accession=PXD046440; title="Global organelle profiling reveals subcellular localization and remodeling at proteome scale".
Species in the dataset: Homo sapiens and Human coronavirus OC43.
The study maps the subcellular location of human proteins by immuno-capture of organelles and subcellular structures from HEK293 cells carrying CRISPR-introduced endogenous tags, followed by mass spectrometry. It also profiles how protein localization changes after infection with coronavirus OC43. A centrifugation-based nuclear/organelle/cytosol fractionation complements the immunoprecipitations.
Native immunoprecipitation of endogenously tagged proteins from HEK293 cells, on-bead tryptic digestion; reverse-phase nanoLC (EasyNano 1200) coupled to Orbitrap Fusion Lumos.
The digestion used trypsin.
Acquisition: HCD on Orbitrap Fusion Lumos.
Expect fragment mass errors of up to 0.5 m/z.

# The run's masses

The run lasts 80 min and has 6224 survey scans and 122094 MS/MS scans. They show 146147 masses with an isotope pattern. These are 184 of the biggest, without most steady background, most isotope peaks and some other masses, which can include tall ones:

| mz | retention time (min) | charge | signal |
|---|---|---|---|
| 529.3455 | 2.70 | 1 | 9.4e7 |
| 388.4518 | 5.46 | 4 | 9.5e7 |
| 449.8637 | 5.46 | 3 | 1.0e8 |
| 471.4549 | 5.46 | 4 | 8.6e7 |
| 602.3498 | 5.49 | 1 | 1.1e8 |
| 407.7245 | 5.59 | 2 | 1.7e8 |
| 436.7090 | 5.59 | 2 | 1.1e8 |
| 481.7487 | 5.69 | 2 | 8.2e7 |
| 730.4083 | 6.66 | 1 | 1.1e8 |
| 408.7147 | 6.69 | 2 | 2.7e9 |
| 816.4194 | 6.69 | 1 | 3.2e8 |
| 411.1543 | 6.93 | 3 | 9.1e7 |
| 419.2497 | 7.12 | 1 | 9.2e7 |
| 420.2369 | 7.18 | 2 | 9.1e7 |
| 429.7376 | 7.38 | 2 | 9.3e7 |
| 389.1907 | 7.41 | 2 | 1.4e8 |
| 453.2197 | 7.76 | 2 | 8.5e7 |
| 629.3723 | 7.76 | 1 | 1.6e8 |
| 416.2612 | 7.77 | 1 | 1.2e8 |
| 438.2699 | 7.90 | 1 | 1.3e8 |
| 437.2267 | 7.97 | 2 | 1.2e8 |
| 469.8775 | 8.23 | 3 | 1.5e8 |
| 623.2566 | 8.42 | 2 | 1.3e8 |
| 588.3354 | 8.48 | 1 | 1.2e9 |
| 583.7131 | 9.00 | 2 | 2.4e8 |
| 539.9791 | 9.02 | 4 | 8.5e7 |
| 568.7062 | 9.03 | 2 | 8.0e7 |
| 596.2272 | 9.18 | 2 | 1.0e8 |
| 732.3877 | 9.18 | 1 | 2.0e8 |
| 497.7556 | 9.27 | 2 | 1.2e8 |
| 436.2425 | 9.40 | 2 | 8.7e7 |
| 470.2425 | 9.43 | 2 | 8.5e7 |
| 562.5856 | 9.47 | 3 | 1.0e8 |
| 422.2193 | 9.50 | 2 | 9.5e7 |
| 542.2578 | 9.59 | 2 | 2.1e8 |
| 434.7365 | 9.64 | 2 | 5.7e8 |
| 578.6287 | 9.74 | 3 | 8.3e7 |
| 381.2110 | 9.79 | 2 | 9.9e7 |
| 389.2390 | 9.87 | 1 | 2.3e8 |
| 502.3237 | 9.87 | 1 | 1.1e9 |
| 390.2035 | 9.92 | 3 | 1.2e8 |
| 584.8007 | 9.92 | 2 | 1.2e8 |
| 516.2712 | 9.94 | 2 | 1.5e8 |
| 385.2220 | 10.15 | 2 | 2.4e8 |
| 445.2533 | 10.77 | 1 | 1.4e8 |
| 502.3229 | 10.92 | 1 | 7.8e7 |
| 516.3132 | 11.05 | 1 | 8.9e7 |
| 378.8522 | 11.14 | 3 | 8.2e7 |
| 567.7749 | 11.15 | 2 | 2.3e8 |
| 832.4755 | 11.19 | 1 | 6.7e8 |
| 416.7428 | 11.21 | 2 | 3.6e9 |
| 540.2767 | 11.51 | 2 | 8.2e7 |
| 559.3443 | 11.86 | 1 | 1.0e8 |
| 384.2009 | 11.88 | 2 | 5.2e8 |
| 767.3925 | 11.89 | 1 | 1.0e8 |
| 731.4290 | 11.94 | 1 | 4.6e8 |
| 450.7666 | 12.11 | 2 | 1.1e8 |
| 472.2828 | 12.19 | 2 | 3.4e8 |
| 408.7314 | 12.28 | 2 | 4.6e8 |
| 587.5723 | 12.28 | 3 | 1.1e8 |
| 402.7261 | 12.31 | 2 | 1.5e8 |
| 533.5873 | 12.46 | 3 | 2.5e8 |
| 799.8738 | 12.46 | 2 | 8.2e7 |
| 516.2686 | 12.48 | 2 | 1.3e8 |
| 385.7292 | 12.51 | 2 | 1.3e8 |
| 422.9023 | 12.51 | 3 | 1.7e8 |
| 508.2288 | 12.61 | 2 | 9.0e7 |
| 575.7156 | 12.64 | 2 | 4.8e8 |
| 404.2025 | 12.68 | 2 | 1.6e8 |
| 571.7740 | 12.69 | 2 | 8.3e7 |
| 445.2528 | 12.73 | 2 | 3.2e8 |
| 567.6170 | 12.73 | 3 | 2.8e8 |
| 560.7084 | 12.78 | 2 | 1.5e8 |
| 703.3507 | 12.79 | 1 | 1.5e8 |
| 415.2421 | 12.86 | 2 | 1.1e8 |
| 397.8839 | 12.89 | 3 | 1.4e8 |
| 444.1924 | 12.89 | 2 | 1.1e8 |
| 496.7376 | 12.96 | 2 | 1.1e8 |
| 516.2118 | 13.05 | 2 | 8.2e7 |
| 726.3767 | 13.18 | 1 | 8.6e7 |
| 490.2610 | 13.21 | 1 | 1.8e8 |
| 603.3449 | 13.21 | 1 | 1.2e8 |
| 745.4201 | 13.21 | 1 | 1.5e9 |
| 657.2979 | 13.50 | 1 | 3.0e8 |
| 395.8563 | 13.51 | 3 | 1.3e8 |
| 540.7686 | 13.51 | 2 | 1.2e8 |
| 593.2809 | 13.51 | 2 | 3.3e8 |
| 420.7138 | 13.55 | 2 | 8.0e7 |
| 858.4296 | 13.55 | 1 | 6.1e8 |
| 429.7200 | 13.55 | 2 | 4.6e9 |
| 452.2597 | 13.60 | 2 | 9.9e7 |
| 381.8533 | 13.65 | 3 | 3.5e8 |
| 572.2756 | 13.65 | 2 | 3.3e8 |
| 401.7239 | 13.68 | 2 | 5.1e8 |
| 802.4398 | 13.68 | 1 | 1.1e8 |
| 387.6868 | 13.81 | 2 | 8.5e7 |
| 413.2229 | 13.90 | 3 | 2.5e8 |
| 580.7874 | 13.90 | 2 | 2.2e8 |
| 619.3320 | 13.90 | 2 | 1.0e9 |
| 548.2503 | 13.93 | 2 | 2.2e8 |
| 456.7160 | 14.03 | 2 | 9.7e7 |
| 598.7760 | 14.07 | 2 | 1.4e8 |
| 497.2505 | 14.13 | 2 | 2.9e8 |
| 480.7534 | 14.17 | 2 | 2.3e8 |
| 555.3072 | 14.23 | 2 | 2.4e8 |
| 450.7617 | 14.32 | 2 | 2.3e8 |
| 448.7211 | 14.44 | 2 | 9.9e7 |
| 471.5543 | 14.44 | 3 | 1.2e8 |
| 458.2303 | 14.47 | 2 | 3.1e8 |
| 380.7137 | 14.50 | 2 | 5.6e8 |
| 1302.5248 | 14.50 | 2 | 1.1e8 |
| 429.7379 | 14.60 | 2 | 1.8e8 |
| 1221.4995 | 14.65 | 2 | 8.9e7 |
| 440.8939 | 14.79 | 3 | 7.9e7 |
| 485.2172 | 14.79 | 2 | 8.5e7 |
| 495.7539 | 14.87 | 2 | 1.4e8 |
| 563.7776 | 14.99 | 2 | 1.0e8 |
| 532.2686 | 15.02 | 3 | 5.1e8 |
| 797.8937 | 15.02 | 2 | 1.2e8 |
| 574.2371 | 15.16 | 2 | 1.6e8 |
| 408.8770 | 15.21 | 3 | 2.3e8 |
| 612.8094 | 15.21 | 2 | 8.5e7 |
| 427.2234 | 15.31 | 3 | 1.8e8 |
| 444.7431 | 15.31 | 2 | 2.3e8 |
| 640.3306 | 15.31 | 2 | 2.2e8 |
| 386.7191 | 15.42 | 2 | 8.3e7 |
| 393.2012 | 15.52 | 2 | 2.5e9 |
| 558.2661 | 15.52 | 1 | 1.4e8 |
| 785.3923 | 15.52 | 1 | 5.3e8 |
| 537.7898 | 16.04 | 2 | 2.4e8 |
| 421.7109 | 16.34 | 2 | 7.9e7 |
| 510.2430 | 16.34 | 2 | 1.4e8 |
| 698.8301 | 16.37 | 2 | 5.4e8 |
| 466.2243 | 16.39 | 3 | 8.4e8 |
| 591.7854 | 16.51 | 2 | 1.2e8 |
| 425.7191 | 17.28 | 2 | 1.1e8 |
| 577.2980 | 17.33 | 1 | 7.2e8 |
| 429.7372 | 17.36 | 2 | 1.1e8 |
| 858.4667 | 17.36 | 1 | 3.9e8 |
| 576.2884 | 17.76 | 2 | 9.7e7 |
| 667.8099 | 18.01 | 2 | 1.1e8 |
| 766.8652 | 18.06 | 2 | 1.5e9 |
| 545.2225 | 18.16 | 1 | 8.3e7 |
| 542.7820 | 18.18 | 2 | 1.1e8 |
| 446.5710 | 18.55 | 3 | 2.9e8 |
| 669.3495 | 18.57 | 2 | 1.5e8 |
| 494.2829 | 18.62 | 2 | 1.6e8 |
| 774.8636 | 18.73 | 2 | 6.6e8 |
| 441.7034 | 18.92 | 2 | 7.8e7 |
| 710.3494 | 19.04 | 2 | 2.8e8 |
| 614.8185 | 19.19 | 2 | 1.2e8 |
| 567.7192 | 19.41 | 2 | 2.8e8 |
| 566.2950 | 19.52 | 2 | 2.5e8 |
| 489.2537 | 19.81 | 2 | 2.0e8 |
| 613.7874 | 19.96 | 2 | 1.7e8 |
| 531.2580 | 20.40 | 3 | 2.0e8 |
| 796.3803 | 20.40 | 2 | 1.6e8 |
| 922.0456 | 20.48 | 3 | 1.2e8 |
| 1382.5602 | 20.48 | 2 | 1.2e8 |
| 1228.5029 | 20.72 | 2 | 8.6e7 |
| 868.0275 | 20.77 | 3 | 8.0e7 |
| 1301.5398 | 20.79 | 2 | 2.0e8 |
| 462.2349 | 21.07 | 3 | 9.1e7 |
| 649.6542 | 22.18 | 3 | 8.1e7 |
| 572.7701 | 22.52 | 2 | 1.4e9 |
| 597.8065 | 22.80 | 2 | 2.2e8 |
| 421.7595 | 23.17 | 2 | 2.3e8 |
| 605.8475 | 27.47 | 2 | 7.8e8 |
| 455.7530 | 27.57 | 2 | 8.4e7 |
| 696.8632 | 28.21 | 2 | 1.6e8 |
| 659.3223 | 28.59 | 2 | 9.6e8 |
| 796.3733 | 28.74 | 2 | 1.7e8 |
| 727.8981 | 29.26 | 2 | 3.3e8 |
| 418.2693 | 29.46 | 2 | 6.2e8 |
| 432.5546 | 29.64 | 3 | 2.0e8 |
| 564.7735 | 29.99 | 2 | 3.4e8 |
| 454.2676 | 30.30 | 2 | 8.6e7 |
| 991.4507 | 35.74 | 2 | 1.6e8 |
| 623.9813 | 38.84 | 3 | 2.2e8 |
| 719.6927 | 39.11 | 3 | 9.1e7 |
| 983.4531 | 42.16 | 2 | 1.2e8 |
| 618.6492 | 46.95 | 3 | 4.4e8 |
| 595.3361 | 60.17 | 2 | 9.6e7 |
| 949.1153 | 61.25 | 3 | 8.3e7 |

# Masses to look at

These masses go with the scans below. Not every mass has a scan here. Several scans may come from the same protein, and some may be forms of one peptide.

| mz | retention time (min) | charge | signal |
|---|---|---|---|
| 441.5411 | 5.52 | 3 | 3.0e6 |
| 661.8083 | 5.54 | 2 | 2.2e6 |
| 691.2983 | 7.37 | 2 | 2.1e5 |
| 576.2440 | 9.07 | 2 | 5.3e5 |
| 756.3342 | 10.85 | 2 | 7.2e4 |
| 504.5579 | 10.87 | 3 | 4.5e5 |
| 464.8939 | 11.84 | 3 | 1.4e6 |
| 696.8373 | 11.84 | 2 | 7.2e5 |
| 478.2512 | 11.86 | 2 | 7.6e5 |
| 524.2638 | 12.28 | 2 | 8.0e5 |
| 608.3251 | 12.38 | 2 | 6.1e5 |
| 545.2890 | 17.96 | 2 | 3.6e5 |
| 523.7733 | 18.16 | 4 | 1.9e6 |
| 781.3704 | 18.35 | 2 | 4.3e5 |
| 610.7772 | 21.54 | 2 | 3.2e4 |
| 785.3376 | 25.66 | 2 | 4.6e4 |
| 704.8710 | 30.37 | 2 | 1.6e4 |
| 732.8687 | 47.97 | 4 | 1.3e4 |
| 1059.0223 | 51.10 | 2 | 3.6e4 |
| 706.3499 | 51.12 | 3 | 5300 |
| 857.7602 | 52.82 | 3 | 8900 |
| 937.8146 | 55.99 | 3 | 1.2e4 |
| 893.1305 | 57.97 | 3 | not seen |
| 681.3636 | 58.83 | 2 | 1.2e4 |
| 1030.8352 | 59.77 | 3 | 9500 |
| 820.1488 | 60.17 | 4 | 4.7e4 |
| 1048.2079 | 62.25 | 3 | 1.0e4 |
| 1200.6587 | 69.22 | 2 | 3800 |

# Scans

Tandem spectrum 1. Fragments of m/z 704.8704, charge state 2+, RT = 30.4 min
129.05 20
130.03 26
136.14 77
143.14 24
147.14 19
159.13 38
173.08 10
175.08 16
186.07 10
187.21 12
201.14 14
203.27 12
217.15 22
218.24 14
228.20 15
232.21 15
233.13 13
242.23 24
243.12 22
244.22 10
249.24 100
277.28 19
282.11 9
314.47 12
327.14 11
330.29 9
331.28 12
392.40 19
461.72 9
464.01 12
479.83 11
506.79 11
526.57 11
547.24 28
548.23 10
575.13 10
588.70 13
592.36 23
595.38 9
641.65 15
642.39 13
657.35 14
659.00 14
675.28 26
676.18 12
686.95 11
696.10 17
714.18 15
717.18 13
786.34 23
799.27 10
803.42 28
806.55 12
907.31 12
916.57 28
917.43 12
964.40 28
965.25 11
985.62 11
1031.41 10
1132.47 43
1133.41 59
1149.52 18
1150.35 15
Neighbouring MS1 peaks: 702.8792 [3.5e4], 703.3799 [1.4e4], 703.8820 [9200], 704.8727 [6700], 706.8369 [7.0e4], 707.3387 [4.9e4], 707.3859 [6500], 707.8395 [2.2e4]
Ion assignments:
249.24  a2
1132.47  y10
803.42  y7
547.24  y5
916.57  y8
130.03  y1-NH3
675.28  y6
242.23  y2-H2O
129.05  y1-H2O
147.14  y1
277.28  b2
1149.52  b10
696.10  p-H2O²⁺
1150.35  b10+i
657.35  y6-H2O
676.18  y6+i
917.43  y8+i
331.28  y3
548.23  y5+i
Putative peptide: YLSELQQSEALK - 99%

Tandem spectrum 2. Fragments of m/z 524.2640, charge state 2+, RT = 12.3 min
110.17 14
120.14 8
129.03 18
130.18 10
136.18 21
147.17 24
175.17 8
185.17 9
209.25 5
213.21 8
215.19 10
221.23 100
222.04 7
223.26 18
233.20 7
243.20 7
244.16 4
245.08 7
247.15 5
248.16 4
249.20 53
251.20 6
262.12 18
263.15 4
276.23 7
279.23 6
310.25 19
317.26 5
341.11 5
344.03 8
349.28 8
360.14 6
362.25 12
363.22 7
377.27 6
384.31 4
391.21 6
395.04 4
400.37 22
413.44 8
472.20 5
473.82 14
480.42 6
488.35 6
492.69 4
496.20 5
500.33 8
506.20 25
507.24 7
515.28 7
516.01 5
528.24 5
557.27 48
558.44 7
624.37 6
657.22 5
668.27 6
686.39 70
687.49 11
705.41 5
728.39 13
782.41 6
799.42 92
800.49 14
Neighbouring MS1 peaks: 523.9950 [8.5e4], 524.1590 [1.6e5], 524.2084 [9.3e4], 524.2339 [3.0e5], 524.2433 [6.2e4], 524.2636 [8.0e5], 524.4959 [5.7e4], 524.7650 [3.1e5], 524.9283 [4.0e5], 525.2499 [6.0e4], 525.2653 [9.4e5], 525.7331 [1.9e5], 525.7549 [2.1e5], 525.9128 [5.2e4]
Ion assignments:
221.23  a2
799.42  y7
686.39  y6
249.20  b2
557.27  y5
400.37  y7²⁺
110.17  imm H
800.49  y7+i
473.82  y8²⁺
362.25  b3
687.49  y6+i
175.17  y1
413.44  y3
120.14  imm F
500.33  y4
515.28  p-H2O²⁺
558.44  y5+i
276.23  y2
668.27  y6-H2O
782.41  y7-NH3
279.23  y5²⁺
Putative peptide: TFLEGSHTR - 99%

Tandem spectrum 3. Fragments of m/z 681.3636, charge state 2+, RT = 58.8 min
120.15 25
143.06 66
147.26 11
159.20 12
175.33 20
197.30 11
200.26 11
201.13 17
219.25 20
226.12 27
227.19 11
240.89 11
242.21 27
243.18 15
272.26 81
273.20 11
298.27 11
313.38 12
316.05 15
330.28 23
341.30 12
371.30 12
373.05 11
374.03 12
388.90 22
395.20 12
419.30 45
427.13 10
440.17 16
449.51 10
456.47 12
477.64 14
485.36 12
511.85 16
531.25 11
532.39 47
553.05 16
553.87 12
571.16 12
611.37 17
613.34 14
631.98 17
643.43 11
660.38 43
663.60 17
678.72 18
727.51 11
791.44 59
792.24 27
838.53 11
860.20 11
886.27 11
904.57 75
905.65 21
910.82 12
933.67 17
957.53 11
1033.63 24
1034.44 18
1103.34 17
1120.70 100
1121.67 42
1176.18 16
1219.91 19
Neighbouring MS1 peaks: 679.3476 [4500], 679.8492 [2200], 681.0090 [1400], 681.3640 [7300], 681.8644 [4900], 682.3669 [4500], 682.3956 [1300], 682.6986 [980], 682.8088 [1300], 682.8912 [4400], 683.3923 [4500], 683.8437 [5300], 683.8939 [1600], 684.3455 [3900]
Ion assignments:
1120.70  y9
272.26  y2
904.57  y7
143.06  b2
791.44  y6
532.39  y4
419.30  y3
660.38  y5
1121.67  y9+i
242.21  b3
792.24  y6+i
120.15  imm F
1033.63  y8
905.65  y7+i
175.33  y1
1034.44  y8+i
643.43  y5-NH3
Putative peptide: AAVSELMQLFPR - 99%

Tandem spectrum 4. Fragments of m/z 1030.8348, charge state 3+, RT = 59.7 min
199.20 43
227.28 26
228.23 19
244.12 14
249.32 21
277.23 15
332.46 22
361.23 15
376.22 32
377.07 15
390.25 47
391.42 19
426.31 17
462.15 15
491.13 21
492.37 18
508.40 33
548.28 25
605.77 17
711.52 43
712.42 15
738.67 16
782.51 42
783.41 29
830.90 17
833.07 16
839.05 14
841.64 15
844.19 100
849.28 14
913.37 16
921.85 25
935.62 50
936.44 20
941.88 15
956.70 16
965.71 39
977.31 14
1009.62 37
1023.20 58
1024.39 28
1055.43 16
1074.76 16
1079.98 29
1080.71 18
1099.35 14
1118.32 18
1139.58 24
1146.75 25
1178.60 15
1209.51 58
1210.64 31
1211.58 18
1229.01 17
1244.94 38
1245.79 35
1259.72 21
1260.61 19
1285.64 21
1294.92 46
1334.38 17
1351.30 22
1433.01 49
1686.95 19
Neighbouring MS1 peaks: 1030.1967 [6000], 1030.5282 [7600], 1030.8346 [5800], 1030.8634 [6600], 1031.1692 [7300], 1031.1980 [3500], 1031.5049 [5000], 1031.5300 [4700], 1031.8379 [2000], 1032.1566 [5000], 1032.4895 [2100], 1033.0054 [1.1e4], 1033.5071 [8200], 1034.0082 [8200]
Ion assignments:
1209.51  y11
1433.01  y26-H2O²⁺
711.52  y6
782.51  y7
1009.62  y9
376.22  y3
1210.64  y11+i
1146.75  b11
548.28  y5
491.13  y4
1259.72  b12
1260.61  b12+i
712.42  y6+i
361.23  b4-H2O
841.64  b15²⁺
941.88  b17²⁺
977.31  b18²⁺
Putative peptide: AHLGIVSQ[Deamidated]EPILFDC[Carbamidomethyl]SIAENIAYGDNSR - 60%; AHLGIVSQEPILFDC[Carbamidomethyl]SIAENIAYGDNSR with an M+1 precursor - 15%

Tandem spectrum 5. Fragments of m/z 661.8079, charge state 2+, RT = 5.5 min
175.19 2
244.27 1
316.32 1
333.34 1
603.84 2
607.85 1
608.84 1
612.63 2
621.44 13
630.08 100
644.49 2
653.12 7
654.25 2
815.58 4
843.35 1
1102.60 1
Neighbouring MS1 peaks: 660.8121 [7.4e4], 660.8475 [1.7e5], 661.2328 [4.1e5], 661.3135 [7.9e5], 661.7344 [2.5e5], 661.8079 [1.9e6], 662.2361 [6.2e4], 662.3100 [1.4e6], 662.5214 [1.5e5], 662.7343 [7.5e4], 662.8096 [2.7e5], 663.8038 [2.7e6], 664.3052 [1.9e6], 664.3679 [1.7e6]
Ion assignments:
653.12  p-H2O²⁺
815.58  a7
175.19  y1
843.35  b7
Putative peptide: RNNEETVM[Oxidation]SAR - 90%

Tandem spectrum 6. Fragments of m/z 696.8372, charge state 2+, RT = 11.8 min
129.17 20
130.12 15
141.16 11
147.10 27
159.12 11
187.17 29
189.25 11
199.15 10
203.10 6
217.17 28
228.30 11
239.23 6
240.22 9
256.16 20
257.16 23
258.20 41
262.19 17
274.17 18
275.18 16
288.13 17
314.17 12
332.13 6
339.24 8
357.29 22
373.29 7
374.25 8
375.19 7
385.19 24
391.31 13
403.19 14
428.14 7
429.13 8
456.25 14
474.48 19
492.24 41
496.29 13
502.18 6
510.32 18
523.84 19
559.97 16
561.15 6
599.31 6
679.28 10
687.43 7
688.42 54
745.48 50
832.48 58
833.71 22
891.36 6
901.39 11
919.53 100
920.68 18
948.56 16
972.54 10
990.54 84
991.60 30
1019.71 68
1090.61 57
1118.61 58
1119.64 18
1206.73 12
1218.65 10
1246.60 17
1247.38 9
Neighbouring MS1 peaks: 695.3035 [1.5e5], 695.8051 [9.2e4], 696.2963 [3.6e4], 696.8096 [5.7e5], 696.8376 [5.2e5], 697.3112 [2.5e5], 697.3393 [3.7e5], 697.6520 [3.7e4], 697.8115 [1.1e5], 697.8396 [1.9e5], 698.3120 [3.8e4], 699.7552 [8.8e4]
Ion assignments:
1019.71  b10
1118.61  b11
147.10  y1
257.16  y2-H2O
357.29  y3-NH3
129.17  y1-H2O
523.84  y10²⁺
1119.64  b11+i
1246.60  b12
948.56  b9
374.25  y3
891.36  b8
Putative peptide: AC[Carbamidomethyl]DGRPYAGAVQK - 95%

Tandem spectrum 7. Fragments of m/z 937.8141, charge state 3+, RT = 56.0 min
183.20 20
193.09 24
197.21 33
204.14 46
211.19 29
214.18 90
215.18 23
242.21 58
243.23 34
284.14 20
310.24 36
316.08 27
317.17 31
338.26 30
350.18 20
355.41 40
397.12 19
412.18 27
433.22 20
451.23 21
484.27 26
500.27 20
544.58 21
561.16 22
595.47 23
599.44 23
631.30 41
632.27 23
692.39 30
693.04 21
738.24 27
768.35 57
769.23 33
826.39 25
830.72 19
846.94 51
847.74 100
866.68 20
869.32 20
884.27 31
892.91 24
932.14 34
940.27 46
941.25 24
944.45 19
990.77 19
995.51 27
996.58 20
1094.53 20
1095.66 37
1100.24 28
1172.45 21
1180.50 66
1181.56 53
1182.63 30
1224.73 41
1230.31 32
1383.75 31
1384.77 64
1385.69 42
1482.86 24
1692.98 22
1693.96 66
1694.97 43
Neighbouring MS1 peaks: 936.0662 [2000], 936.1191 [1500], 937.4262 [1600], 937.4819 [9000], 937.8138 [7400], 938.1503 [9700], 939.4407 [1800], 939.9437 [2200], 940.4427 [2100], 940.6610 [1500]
Ion assignments:
214.18  a2
242.21  b2
768.35  y8
846.94  y16²⁺
940.27  y18²⁺
204.14  y2
631.30  y7
355.41  b3
769.23  y8+i
317.17  y3
1383.75  y13
692.39  y13²⁺
338.26  b3-NH3
995.51  y10
412.18  y4-H2O
316.08  y7²⁺
484.27  b4
1482.86  y14
632.27  y7+i
1692.98  y16
996.58  y10+i
500.27  y5-NH3
1094.53  y11
Putative peptide: QLIEEGYVGEPLVC[Carbamidomethyl]EVQVHGGSLLGK with an M+1 precursor - 75%; QLIEEGYVGEPLVC[Carbamidomethyl]EVQ[Deamidated]VHGGSLLGK - 10%

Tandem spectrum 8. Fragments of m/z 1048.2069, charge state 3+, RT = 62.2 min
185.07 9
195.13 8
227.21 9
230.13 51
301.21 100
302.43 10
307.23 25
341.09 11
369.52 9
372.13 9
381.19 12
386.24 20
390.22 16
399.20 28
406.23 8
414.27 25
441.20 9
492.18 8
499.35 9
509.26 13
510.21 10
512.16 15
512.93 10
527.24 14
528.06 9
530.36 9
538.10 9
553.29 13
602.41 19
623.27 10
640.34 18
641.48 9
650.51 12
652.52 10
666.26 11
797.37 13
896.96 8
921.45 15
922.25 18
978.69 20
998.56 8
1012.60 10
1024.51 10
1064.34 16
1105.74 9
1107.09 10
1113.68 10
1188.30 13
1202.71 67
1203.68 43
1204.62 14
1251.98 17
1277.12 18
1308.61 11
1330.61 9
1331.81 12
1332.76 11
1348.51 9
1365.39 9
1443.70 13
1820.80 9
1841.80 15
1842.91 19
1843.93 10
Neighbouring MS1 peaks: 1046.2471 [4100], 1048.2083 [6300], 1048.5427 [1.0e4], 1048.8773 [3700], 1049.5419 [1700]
Ion assignments:
301.21  b3
230.13  b2
307.23  y2
414.27  b4
386.24  a4
978.69  y17²⁺
602.41  y10²⁺
922.25  y16²⁺
640.34  b6
1251.98  y22²⁺
527.24  b5
509.26  b5-H2O
553.29  y4
1331.81  y11
666.26  y5 or y11²⁺
1308.61  y23²⁺
1332.76  y11+i
499.35  a5
641.48  b6+i
1365.39  y24²⁺
998.56  b9-NH3
406.23  y3
896.96  b17-H2O²⁺
Putative peptide: TQAILLEM[Oxidation]VGDLPDADIKPPEN[Deamidated]VLFVC[Carbamidomethyl]K - 55%; TQAILLEM[Oxidation]VGDLPDADIKPPENVLFVC[Carbamidomethyl]K with an M+1 precursor - 15%

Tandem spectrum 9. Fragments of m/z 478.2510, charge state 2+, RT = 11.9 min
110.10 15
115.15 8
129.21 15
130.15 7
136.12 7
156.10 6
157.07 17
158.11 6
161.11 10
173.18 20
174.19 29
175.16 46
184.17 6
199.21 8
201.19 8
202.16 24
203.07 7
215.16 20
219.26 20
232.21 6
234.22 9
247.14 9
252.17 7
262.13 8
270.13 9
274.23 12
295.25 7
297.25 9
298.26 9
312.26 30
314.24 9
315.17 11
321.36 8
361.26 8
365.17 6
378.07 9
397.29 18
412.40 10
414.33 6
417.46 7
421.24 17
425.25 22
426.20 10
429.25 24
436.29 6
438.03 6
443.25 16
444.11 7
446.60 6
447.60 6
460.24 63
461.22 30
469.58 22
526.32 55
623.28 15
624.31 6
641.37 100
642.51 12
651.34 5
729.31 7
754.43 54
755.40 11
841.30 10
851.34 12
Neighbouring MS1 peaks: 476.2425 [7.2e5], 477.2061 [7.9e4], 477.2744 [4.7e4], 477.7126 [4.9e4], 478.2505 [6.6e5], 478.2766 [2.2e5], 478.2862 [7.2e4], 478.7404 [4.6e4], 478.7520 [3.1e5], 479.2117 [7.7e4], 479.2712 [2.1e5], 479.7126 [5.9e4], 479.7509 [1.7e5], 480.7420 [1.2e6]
Ion assignments:
641.37  y5
526.32  y4
754.43  y6
175.16  y1
312.26  y2
174.19  a2
202.16  b2
425.25  y3
157.07  y1-H2O
421.24  y7²⁺
110.10  imm H
642.51  y5+i
315.17  b3
755.40  y6+i
298.26  b3-NH3
297.25  b3-H2O
321.36  y5²⁺
295.25  y2-NH3
184.17  b2-H2O
Putative peptide: NSLDTIHR - 99%

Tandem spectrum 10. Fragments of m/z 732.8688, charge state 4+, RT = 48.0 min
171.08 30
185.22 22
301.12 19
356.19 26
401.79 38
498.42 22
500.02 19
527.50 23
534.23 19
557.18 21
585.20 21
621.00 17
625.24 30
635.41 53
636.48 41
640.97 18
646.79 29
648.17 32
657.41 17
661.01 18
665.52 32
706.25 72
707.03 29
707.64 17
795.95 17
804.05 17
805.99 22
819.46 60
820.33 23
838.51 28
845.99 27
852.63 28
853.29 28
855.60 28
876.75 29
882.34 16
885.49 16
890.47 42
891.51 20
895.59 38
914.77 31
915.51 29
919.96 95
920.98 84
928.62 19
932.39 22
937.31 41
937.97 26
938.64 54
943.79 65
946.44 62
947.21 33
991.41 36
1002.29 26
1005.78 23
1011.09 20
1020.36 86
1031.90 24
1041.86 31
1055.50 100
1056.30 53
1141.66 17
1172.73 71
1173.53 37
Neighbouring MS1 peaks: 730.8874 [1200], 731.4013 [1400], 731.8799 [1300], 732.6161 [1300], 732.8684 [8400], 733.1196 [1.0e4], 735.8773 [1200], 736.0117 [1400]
Ion assignments:
1055.50  b20²⁺
1020.36  b10 or b19²⁺
706.25  y7
946.44  b18²⁺
819.46  y8
635.41  y6
890.47  y9
171.08  b2
852.63  b16²⁺
932.39  b9-NH3
1011.09  b19-H2O²⁺
891.51  y9+i
534.23  y5
795.95  b15²⁺
882.34  y25³⁺
Putative peptide: VANDN[Deamidated]APEHALRPGFLSTFALATDQGSK - 25%; VAN[Deamidated]DNAPEHALRPGFLSTFALATDQGSK - 25%

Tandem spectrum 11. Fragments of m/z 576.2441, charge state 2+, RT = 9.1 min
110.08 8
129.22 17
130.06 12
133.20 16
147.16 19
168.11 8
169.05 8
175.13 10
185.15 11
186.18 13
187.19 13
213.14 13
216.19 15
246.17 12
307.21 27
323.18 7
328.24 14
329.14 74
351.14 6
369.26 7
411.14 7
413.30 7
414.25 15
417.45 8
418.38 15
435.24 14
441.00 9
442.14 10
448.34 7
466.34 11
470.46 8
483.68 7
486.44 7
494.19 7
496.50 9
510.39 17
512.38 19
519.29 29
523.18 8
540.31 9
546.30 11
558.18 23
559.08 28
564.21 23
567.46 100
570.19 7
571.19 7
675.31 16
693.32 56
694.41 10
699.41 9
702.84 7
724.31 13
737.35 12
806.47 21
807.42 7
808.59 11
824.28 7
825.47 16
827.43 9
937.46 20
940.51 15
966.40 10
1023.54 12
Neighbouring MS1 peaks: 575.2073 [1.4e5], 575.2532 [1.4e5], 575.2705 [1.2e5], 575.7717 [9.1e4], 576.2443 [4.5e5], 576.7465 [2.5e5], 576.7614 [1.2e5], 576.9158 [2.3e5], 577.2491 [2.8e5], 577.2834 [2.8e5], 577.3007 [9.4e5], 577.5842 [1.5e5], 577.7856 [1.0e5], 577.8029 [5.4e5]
Ion assignments:
567.46  p-H2O²⁺
329.14  b3-NH3
693.32  y5
307.21  y2
564.21  y4
806.47  y6
147.16  y1
512.38  y8²⁺
129.22  y1-H2O
675.31  y5-H2O
435.24  y3
328.24  b3-H2O
186.18  b2
1023.54  y8
546.30  y4-H2O
442.14  b4-NH3
694.41  y5+i
966.40  y7
699.41  b6-H2O
827.43  b7-H2O
169.05  b2-NH3
168.11  b2-H2O
571.19  b5-NH3
807.42  y6+i
570.19  b5-H2O
483.68  y7²⁺
Putative peptide: QGC[Carbamidomethyl]IEEQC[Carbamidomethyl]K - 99%

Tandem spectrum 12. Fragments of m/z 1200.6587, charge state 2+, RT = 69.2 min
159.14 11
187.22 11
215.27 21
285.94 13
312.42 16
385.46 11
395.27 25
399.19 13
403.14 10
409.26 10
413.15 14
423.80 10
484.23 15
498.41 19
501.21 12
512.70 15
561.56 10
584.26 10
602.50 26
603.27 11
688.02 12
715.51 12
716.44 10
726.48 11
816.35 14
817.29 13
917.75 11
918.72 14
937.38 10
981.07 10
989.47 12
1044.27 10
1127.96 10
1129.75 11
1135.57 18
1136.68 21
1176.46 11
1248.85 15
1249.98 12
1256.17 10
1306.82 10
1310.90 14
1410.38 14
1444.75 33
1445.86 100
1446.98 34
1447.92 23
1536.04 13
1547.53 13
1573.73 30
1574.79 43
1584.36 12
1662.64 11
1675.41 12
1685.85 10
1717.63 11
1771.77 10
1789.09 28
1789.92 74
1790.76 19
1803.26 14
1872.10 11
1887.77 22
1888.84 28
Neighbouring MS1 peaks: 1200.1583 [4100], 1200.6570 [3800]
Ion assignments:
1445.86  y13
1789.92  y16
1574.79  y14
1446.98  y13+i
1888.84  y17
395.27  b4-H2O
1136.68  y10
215.27  a2
1790.76  y16+i
484.23  a5
918.72  y8
413.15  b4
989.47  y9
1685.85  y15-NH3
937.38  b9-H2O
403.14  y3
Putative peptide: EIIGVVSQEPVLFATTIAEN[Deamidated]IR - 90%

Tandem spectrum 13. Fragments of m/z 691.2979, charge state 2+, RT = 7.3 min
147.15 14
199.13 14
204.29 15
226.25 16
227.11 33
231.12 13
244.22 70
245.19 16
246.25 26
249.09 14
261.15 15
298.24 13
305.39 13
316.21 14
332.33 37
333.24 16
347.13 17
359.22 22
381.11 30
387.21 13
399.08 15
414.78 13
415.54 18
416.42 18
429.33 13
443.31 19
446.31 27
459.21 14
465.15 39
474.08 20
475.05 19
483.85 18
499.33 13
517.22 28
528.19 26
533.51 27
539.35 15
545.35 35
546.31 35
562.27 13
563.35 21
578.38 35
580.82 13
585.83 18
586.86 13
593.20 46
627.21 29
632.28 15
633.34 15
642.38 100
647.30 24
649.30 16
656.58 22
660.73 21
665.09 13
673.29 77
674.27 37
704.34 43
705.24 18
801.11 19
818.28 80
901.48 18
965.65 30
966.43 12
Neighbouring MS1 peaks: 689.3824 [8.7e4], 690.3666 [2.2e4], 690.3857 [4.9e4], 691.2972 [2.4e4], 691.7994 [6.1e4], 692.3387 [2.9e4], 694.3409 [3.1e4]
Ion assignments:
818.28  y8 or b8-H2O
244.22  y2
704.34  y7
546.31  y5
227.11  b2-H2O
647.30  y6
705.24  y7+i
226.25  y2-H2O
399.08  b4-H2O
147.15  y1
316.21  b3
459.21  y4
Putative peptide: EDATM[Oxidation]NGTSSQPK - 99%

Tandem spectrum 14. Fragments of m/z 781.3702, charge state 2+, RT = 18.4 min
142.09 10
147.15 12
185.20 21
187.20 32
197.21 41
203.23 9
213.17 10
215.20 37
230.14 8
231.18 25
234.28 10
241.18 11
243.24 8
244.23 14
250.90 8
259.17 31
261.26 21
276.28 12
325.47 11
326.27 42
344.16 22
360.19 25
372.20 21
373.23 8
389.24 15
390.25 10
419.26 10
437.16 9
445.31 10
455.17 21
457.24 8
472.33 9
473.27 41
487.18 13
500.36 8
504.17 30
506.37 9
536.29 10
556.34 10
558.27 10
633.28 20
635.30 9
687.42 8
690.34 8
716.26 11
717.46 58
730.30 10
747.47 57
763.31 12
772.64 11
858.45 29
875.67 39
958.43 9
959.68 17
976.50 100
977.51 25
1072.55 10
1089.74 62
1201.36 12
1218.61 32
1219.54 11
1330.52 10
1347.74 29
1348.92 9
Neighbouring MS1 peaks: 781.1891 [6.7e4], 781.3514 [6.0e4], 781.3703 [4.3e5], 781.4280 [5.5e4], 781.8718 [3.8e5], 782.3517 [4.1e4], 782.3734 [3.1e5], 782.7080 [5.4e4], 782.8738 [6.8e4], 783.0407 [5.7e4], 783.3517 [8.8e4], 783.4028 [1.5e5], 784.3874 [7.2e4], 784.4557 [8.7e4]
Ion assignments:
976.50  y8
1089.74  y9
747.47  y6
326.27  b3-H2O
197.21  b2-H2O
473.27  b4
875.67  y7
215.20  b2
187.20  a2
1218.61  y10
504.17  y4
1347.74  y11
858.45  y7-NH3
977.51  y8+i
344.16  b3
455.17  b4-H2O
372.20  y3-H2O
261.26  y2
633.28  y5
244.23  y2-NH3
487.18  y4-NH3
147.15  y1
772.64  p-H2O²⁺
1219.54  y10+i
558.27  a5
1072.55  y9-NH3
730.30  y6-NH3
445.31  a4
1348.92  y11+i
958.43  y8-H2O
243.24  y2-H2O
687.42  b6
Putative peptide: LTEELTQNENENK - 99%

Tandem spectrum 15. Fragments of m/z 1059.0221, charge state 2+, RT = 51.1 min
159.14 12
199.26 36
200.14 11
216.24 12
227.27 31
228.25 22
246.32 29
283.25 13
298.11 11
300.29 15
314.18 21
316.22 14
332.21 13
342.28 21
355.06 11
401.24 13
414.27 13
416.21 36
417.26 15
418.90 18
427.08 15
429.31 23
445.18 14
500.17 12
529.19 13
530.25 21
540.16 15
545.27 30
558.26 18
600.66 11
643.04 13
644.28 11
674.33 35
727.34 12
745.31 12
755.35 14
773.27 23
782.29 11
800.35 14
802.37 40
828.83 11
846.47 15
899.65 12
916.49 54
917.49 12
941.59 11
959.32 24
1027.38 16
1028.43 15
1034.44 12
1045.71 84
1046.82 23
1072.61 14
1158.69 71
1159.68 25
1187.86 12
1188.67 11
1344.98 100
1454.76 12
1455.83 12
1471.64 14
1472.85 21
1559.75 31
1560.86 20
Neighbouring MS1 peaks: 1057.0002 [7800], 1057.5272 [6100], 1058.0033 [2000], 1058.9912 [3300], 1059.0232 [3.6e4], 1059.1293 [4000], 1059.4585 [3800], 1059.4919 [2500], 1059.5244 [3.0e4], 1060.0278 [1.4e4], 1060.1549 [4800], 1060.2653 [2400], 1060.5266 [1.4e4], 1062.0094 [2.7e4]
Ion assignments:
1344.98  y12
1045.71  y10
1158.69  y11
916.49  y9
802.37  y8
416.21  y4
199.26  a2
674.33  y6
1559.75  y14
227.27  b2
545.27  y5
246.32  y2
1159.68  y11+i
959.32  b8
773.27  b7
429.31  b4
1046.82  y10+i
1472.85  y13
342.28  b3
530.25  a5
314.18  a3
1560.86  y14+i
558.26  b5
540.16  b5-H2O
1072.61  b9
755.35  b7-H2O
401.24  a4
745.31  y7 or a7
159.14  imm W
727.34  y7-H2O
1454.76  y13-H2O
917.49  y9+i
941.59  b8-H2O
Putative peptide: LLDSESQWLENGAEEGIVK - 99%

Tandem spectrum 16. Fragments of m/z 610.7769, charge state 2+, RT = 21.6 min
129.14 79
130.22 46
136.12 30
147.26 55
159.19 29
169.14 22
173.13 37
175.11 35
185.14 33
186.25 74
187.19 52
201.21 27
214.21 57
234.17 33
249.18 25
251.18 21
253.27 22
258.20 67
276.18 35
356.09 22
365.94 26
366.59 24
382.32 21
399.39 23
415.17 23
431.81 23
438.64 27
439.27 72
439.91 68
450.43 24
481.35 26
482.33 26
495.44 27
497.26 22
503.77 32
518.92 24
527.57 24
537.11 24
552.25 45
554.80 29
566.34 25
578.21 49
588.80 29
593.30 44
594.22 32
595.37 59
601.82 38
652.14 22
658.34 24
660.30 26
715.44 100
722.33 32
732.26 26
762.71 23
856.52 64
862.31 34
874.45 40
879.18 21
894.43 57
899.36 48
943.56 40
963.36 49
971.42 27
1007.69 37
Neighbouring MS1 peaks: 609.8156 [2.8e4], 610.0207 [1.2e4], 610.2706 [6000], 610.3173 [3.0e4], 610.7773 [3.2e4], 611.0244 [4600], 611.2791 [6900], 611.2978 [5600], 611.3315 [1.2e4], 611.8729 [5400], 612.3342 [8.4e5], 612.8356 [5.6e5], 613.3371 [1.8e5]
Ion assignments:
715.44  y5
129.14  b2
439.27  y3
258.20  b3
147.26  y1
963.36  y7
552.25  y4
601.82  p-H2O²⁺
276.18  y2
862.31  y6
136.12  imm Y
431.81  y6²⁺
Putative peptide: AGETM[Oxidation]YLYEK - 99%

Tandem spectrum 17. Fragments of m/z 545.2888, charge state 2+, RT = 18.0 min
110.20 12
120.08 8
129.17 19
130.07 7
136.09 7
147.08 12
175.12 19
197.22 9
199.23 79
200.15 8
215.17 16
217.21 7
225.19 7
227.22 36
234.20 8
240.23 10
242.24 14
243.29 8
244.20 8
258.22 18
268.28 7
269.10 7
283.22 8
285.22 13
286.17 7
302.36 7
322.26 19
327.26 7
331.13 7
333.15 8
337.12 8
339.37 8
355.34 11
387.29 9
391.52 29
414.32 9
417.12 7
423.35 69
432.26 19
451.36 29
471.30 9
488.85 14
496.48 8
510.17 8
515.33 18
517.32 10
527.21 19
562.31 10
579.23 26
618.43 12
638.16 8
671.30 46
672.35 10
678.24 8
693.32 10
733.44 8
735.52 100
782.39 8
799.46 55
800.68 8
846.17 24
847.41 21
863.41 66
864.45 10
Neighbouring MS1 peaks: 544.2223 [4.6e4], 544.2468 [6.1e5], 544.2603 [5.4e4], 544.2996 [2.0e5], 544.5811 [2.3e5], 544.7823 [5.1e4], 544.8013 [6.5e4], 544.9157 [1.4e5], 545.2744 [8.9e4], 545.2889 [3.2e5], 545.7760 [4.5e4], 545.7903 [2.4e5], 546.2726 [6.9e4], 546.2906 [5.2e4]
Ion assignments:
735.52  y6
199.23  a2
423.35  y7-H2O²⁺
863.41  y7
227.22  b2
451.36  y3
579.23  y4
432.26  y7²⁺
322.26  y2
175.12  y1
488.85  y8²⁺
355.34  b3
864.45  y7+i
562.31  y4-NH3
678.24  y5
337.12  b3-H2O
327.26  a3
Putative peptide: LLQGVQEM[Oxidation]R - 99%

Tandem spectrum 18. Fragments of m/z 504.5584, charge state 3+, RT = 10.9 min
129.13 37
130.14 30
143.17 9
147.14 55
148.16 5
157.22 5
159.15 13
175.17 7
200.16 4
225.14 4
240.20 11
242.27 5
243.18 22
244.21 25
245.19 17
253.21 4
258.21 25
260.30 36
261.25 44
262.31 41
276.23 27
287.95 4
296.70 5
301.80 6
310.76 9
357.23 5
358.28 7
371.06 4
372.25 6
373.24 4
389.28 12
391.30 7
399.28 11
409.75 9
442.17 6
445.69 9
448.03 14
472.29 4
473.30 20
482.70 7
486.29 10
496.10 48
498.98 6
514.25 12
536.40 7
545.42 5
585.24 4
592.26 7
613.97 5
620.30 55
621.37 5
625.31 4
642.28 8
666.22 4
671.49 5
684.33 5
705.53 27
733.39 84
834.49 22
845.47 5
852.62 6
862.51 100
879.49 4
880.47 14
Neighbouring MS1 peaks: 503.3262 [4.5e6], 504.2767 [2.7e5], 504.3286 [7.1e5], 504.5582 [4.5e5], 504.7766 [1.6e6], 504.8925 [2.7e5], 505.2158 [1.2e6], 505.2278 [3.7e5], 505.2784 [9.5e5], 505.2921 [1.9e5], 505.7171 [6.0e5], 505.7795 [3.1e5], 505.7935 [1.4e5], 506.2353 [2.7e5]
Ion assignments:
244.21  y2-H2O
258.21  a3
448.03  y11³⁺
159.15  imm W
514.25  y4
399.28  y3
409.75  y10³⁺
143.17  a2
642.28  y5
175.17  y1
684.33  b7
671.49  y11²⁺
545.42  y9²⁺
613.97  y10²⁺
157.22  y1-H2O
625.31  y5-NH3
Putative peptide: GLDHSSSWQDHSR - 99%

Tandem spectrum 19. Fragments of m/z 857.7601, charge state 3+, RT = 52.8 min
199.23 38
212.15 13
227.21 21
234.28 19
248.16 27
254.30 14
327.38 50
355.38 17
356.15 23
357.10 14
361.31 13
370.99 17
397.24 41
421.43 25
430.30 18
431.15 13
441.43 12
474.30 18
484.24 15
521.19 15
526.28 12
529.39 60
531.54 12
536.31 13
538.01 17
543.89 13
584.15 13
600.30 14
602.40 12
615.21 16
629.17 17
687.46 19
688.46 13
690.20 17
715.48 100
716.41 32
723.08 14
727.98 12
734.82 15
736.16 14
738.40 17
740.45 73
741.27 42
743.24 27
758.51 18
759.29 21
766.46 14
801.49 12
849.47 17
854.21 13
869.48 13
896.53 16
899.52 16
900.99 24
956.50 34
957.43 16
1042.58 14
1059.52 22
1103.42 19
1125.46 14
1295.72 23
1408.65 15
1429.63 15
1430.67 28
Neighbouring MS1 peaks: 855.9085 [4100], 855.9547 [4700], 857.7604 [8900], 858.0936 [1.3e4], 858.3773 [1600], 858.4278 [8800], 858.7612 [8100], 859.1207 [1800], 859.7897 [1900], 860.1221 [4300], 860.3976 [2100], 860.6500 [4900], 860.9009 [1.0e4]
Ion assignments:
715.48  y14²⁺
740.45  y7
529.39  y5
741.27  y7+i
199.23  a2
956.50  y9
743.24  b6
248.16  y2
356.15  b3
227.21  b2
957.43  y9+i
734.82  b14²⁺
1429.63  y14
361.31  y3
869.48  y8
Putative peptide: LLELNC[Carbamidomethyl]LQGTPGGDFSEPNPALTK - 90%

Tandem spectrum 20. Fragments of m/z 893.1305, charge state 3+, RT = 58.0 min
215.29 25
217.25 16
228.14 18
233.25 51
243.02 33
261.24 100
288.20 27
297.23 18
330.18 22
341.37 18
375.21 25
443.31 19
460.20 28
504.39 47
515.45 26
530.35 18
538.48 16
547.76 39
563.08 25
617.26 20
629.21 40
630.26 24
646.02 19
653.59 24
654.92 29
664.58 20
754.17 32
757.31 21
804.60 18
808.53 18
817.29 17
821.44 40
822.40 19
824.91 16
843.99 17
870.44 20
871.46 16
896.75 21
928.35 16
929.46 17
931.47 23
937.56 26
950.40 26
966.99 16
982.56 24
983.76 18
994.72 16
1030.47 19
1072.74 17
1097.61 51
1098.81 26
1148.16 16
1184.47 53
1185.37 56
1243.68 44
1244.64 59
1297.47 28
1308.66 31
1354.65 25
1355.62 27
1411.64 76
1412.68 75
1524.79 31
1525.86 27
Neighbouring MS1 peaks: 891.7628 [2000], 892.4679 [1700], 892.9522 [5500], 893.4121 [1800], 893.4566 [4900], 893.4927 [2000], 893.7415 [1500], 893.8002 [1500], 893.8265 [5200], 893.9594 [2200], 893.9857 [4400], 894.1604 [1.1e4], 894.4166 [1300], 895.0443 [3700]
Ion assignments:
1243.68  y10
629.21  y5
288.20  y2
1354.65  y11-NH3
757.31  y6
870.44  y7
929.46  b9
Putative peptide: VSLSN[Deamidated]QEAVITYQPYLIQPEDLR - 50%; VSLSNQEAVITYQPYLIQPEDLR with an M+1 precursor - 20%; VSLSNQ[Deamidated]EAVITYQPYLIQPEDLR - 15%

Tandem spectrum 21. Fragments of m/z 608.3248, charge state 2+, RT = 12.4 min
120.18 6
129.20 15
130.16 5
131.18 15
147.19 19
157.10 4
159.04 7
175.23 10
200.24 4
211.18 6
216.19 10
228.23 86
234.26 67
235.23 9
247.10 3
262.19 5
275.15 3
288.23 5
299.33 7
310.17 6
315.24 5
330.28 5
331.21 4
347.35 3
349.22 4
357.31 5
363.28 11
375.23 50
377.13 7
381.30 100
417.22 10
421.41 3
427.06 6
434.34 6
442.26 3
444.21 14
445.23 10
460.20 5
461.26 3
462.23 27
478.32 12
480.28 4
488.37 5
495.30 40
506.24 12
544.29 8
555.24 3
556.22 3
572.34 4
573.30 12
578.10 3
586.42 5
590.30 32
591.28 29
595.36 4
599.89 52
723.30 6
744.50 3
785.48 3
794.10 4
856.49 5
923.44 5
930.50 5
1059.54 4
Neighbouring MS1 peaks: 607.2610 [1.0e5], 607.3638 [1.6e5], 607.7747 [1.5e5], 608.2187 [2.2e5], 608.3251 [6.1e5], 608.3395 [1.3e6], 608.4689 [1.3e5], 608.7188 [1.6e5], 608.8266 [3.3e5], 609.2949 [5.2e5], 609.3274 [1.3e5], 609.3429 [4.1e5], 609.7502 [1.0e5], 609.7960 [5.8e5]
Ion assignments: no assignments
Putative peptide: not identified

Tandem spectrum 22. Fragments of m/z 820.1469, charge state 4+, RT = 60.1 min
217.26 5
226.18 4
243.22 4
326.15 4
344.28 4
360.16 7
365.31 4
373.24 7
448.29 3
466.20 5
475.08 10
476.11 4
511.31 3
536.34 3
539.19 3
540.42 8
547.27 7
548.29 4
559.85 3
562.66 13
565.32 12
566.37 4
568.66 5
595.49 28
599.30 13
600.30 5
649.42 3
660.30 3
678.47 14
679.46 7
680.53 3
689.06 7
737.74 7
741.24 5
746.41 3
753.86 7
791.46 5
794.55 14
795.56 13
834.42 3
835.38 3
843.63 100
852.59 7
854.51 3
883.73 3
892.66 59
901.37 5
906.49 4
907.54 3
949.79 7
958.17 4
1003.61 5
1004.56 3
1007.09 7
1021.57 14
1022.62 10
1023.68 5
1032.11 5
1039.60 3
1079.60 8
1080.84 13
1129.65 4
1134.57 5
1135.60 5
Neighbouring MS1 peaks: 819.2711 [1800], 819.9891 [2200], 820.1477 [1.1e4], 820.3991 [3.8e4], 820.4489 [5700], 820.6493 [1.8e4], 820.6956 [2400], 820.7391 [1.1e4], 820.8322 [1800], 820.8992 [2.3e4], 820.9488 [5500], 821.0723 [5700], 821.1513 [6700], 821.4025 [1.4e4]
Ion assignments: no assignments
Putative peptide: not identified

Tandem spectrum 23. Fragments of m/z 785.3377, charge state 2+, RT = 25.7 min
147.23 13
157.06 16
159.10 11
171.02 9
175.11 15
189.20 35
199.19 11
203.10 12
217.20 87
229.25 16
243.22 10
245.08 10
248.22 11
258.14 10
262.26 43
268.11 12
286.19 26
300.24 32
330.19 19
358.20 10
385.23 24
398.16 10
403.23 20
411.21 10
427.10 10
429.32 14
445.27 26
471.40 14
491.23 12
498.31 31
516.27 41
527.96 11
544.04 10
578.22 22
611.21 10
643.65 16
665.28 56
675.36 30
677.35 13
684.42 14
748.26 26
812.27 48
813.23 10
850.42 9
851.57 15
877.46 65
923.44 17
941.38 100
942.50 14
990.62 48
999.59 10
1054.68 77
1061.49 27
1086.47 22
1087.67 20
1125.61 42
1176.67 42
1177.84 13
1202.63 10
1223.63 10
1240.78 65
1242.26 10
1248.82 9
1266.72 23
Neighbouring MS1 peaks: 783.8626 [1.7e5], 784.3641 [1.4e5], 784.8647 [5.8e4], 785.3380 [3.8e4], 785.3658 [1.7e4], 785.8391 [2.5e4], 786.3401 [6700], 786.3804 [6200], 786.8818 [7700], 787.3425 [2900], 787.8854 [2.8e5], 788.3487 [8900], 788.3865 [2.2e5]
Ion assignments:
941.38  y8
217.20  b2
1054.68  y9
1240.78  y11
665.28  y6
812.27  y7
262.26  y2
1125.61  y10
516.27  b5
189.20  a2
498.31  b5-H2O
1061.49  b10-H2O
445.27  b4
578.22  y5
330.19  b3
923.44  y8-H2O
175.11  y1
471.40  y8²⁺
942.50  y8+i
677.35  y12²⁺
491.23  y4
527.96  y9²⁺
199.19  b2-H2O
813.23  y7+i
1223.63  y11-NH3
Putative peptide: SEIDALEM[Oxidation]SSNDSR - 99%

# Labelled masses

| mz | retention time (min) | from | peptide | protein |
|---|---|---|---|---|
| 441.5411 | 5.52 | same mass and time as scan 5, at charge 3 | RNNEETVM[Oxidation]SAR | NSRP1 |
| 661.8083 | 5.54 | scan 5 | RNNEETVM[Oxidation]SAR | NSRP1 |
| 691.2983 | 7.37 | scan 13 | EDATM[Oxidation]NGTSSQPK | CEP128 |
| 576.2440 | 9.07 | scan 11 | QGC[Carbamidomethyl]IEEQC[Carbamidomethyl]K | DOCK11 |
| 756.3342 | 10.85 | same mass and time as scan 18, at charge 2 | GLDHSSSWQDHSR | CEP128 |
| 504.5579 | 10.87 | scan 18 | GLDHSSSWQDHSR | CEP128 |
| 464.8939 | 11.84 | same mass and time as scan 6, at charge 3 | AC[Carbamidomethyl]DGRPYAGAVQK | WHR1 |
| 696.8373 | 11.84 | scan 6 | AC[Carbamidomethyl]DGRPYAGAVQK | WHR1 |
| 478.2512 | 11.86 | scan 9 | NSLDTIHR | CEP128 |
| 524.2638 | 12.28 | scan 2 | TFLEGSHTR | CEP128 |
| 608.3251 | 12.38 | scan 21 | unlabelled | - |
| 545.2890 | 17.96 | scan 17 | LLQGVQEM[Oxidation]R | PHLDB3 |
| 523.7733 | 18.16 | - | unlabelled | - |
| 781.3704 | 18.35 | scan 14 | LTEELTQNENENK | CEP128 |
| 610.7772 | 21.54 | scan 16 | AGETM[Oxidation]YLYEK | ECT2 |
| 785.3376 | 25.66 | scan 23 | SEIDALEM[Oxidation]SSNDSR | ABCB1 |
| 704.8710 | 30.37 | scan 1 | YLSELQQSEALK | CEP128 |
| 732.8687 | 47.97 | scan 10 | VANDN[Deamidated]APEHALRPGFLSTFALATDQGSK (only a guess) | LAMTOR3, if the peptide is right |
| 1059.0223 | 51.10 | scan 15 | LLDSESQWLENGAEEGIVK | ZDHHC20 |
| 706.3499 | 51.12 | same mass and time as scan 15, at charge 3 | LLDSESQWLENGAEEGIVK | ZDHHC20 |
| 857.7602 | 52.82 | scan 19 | LLELNC[Carbamidomethyl]LQGTPGGDFSEPNPALTK | PHLDB3 |
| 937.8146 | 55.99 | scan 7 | QLIEEGYVGEPLVC[Carbamidomethyl]EVQVHGGSLLGK with an M+1 precursor (uncertain) | GFOD1 |
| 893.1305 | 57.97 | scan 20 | VSLSN[Deamidated]QEAVITYQPYLIQPEDLR (uncertain) | ATP7B |
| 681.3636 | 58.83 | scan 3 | AAVSELMQLFPR | WHR1 |
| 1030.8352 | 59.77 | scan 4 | AHLGIVSQ[Deamidated]EPILFDC[Carbamidomethyl]SIAENIAYGDNSR (uncertain) | ABCB1, if the peptide is right |
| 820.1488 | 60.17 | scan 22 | unlabelled | - |
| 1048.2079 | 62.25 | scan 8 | TQAILLEM[Oxidation]VGDLPDADIKPPEN[Deamidated]VLFVC[Carbamidomethyl]K (uncertain) | PPIL4, if the peptide is right |
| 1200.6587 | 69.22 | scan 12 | EIIGVVSQEPVLFATTIAEN[Deamidated]IR | ABCB1 |

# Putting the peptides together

- Scans 1, 2, 9, 13, 14 and 18: 6 peptides of Centrosomal protein of 128 kDa (CEP128, Q6ZU80). These scans cover residues 461-472, 583-590, 764-776, 1028-1049 and 1076-1088 of its 1094 residues.
- Scans 3 and 6: 2 peptides of Winged helix repair factor 1 (WHR1, P49842). These scans cover residues 38-49 and 115-127 of its 254 residues.
- Scans 12 and 23: 2 peptides of ATP-dependent translocase ABCB1 (ABCB1, P08183). These scans cover residues 468-489 and 646-659 of its 1280 residues. Scan 4 may belong here too.
- Scans 17 and 19: 2 peptides of Pleckstrin homology-like domain family B member 3 (PHLDB3, Q6NSJ2). These scans cover residues 215-223 and 322-345 of its 640 residues.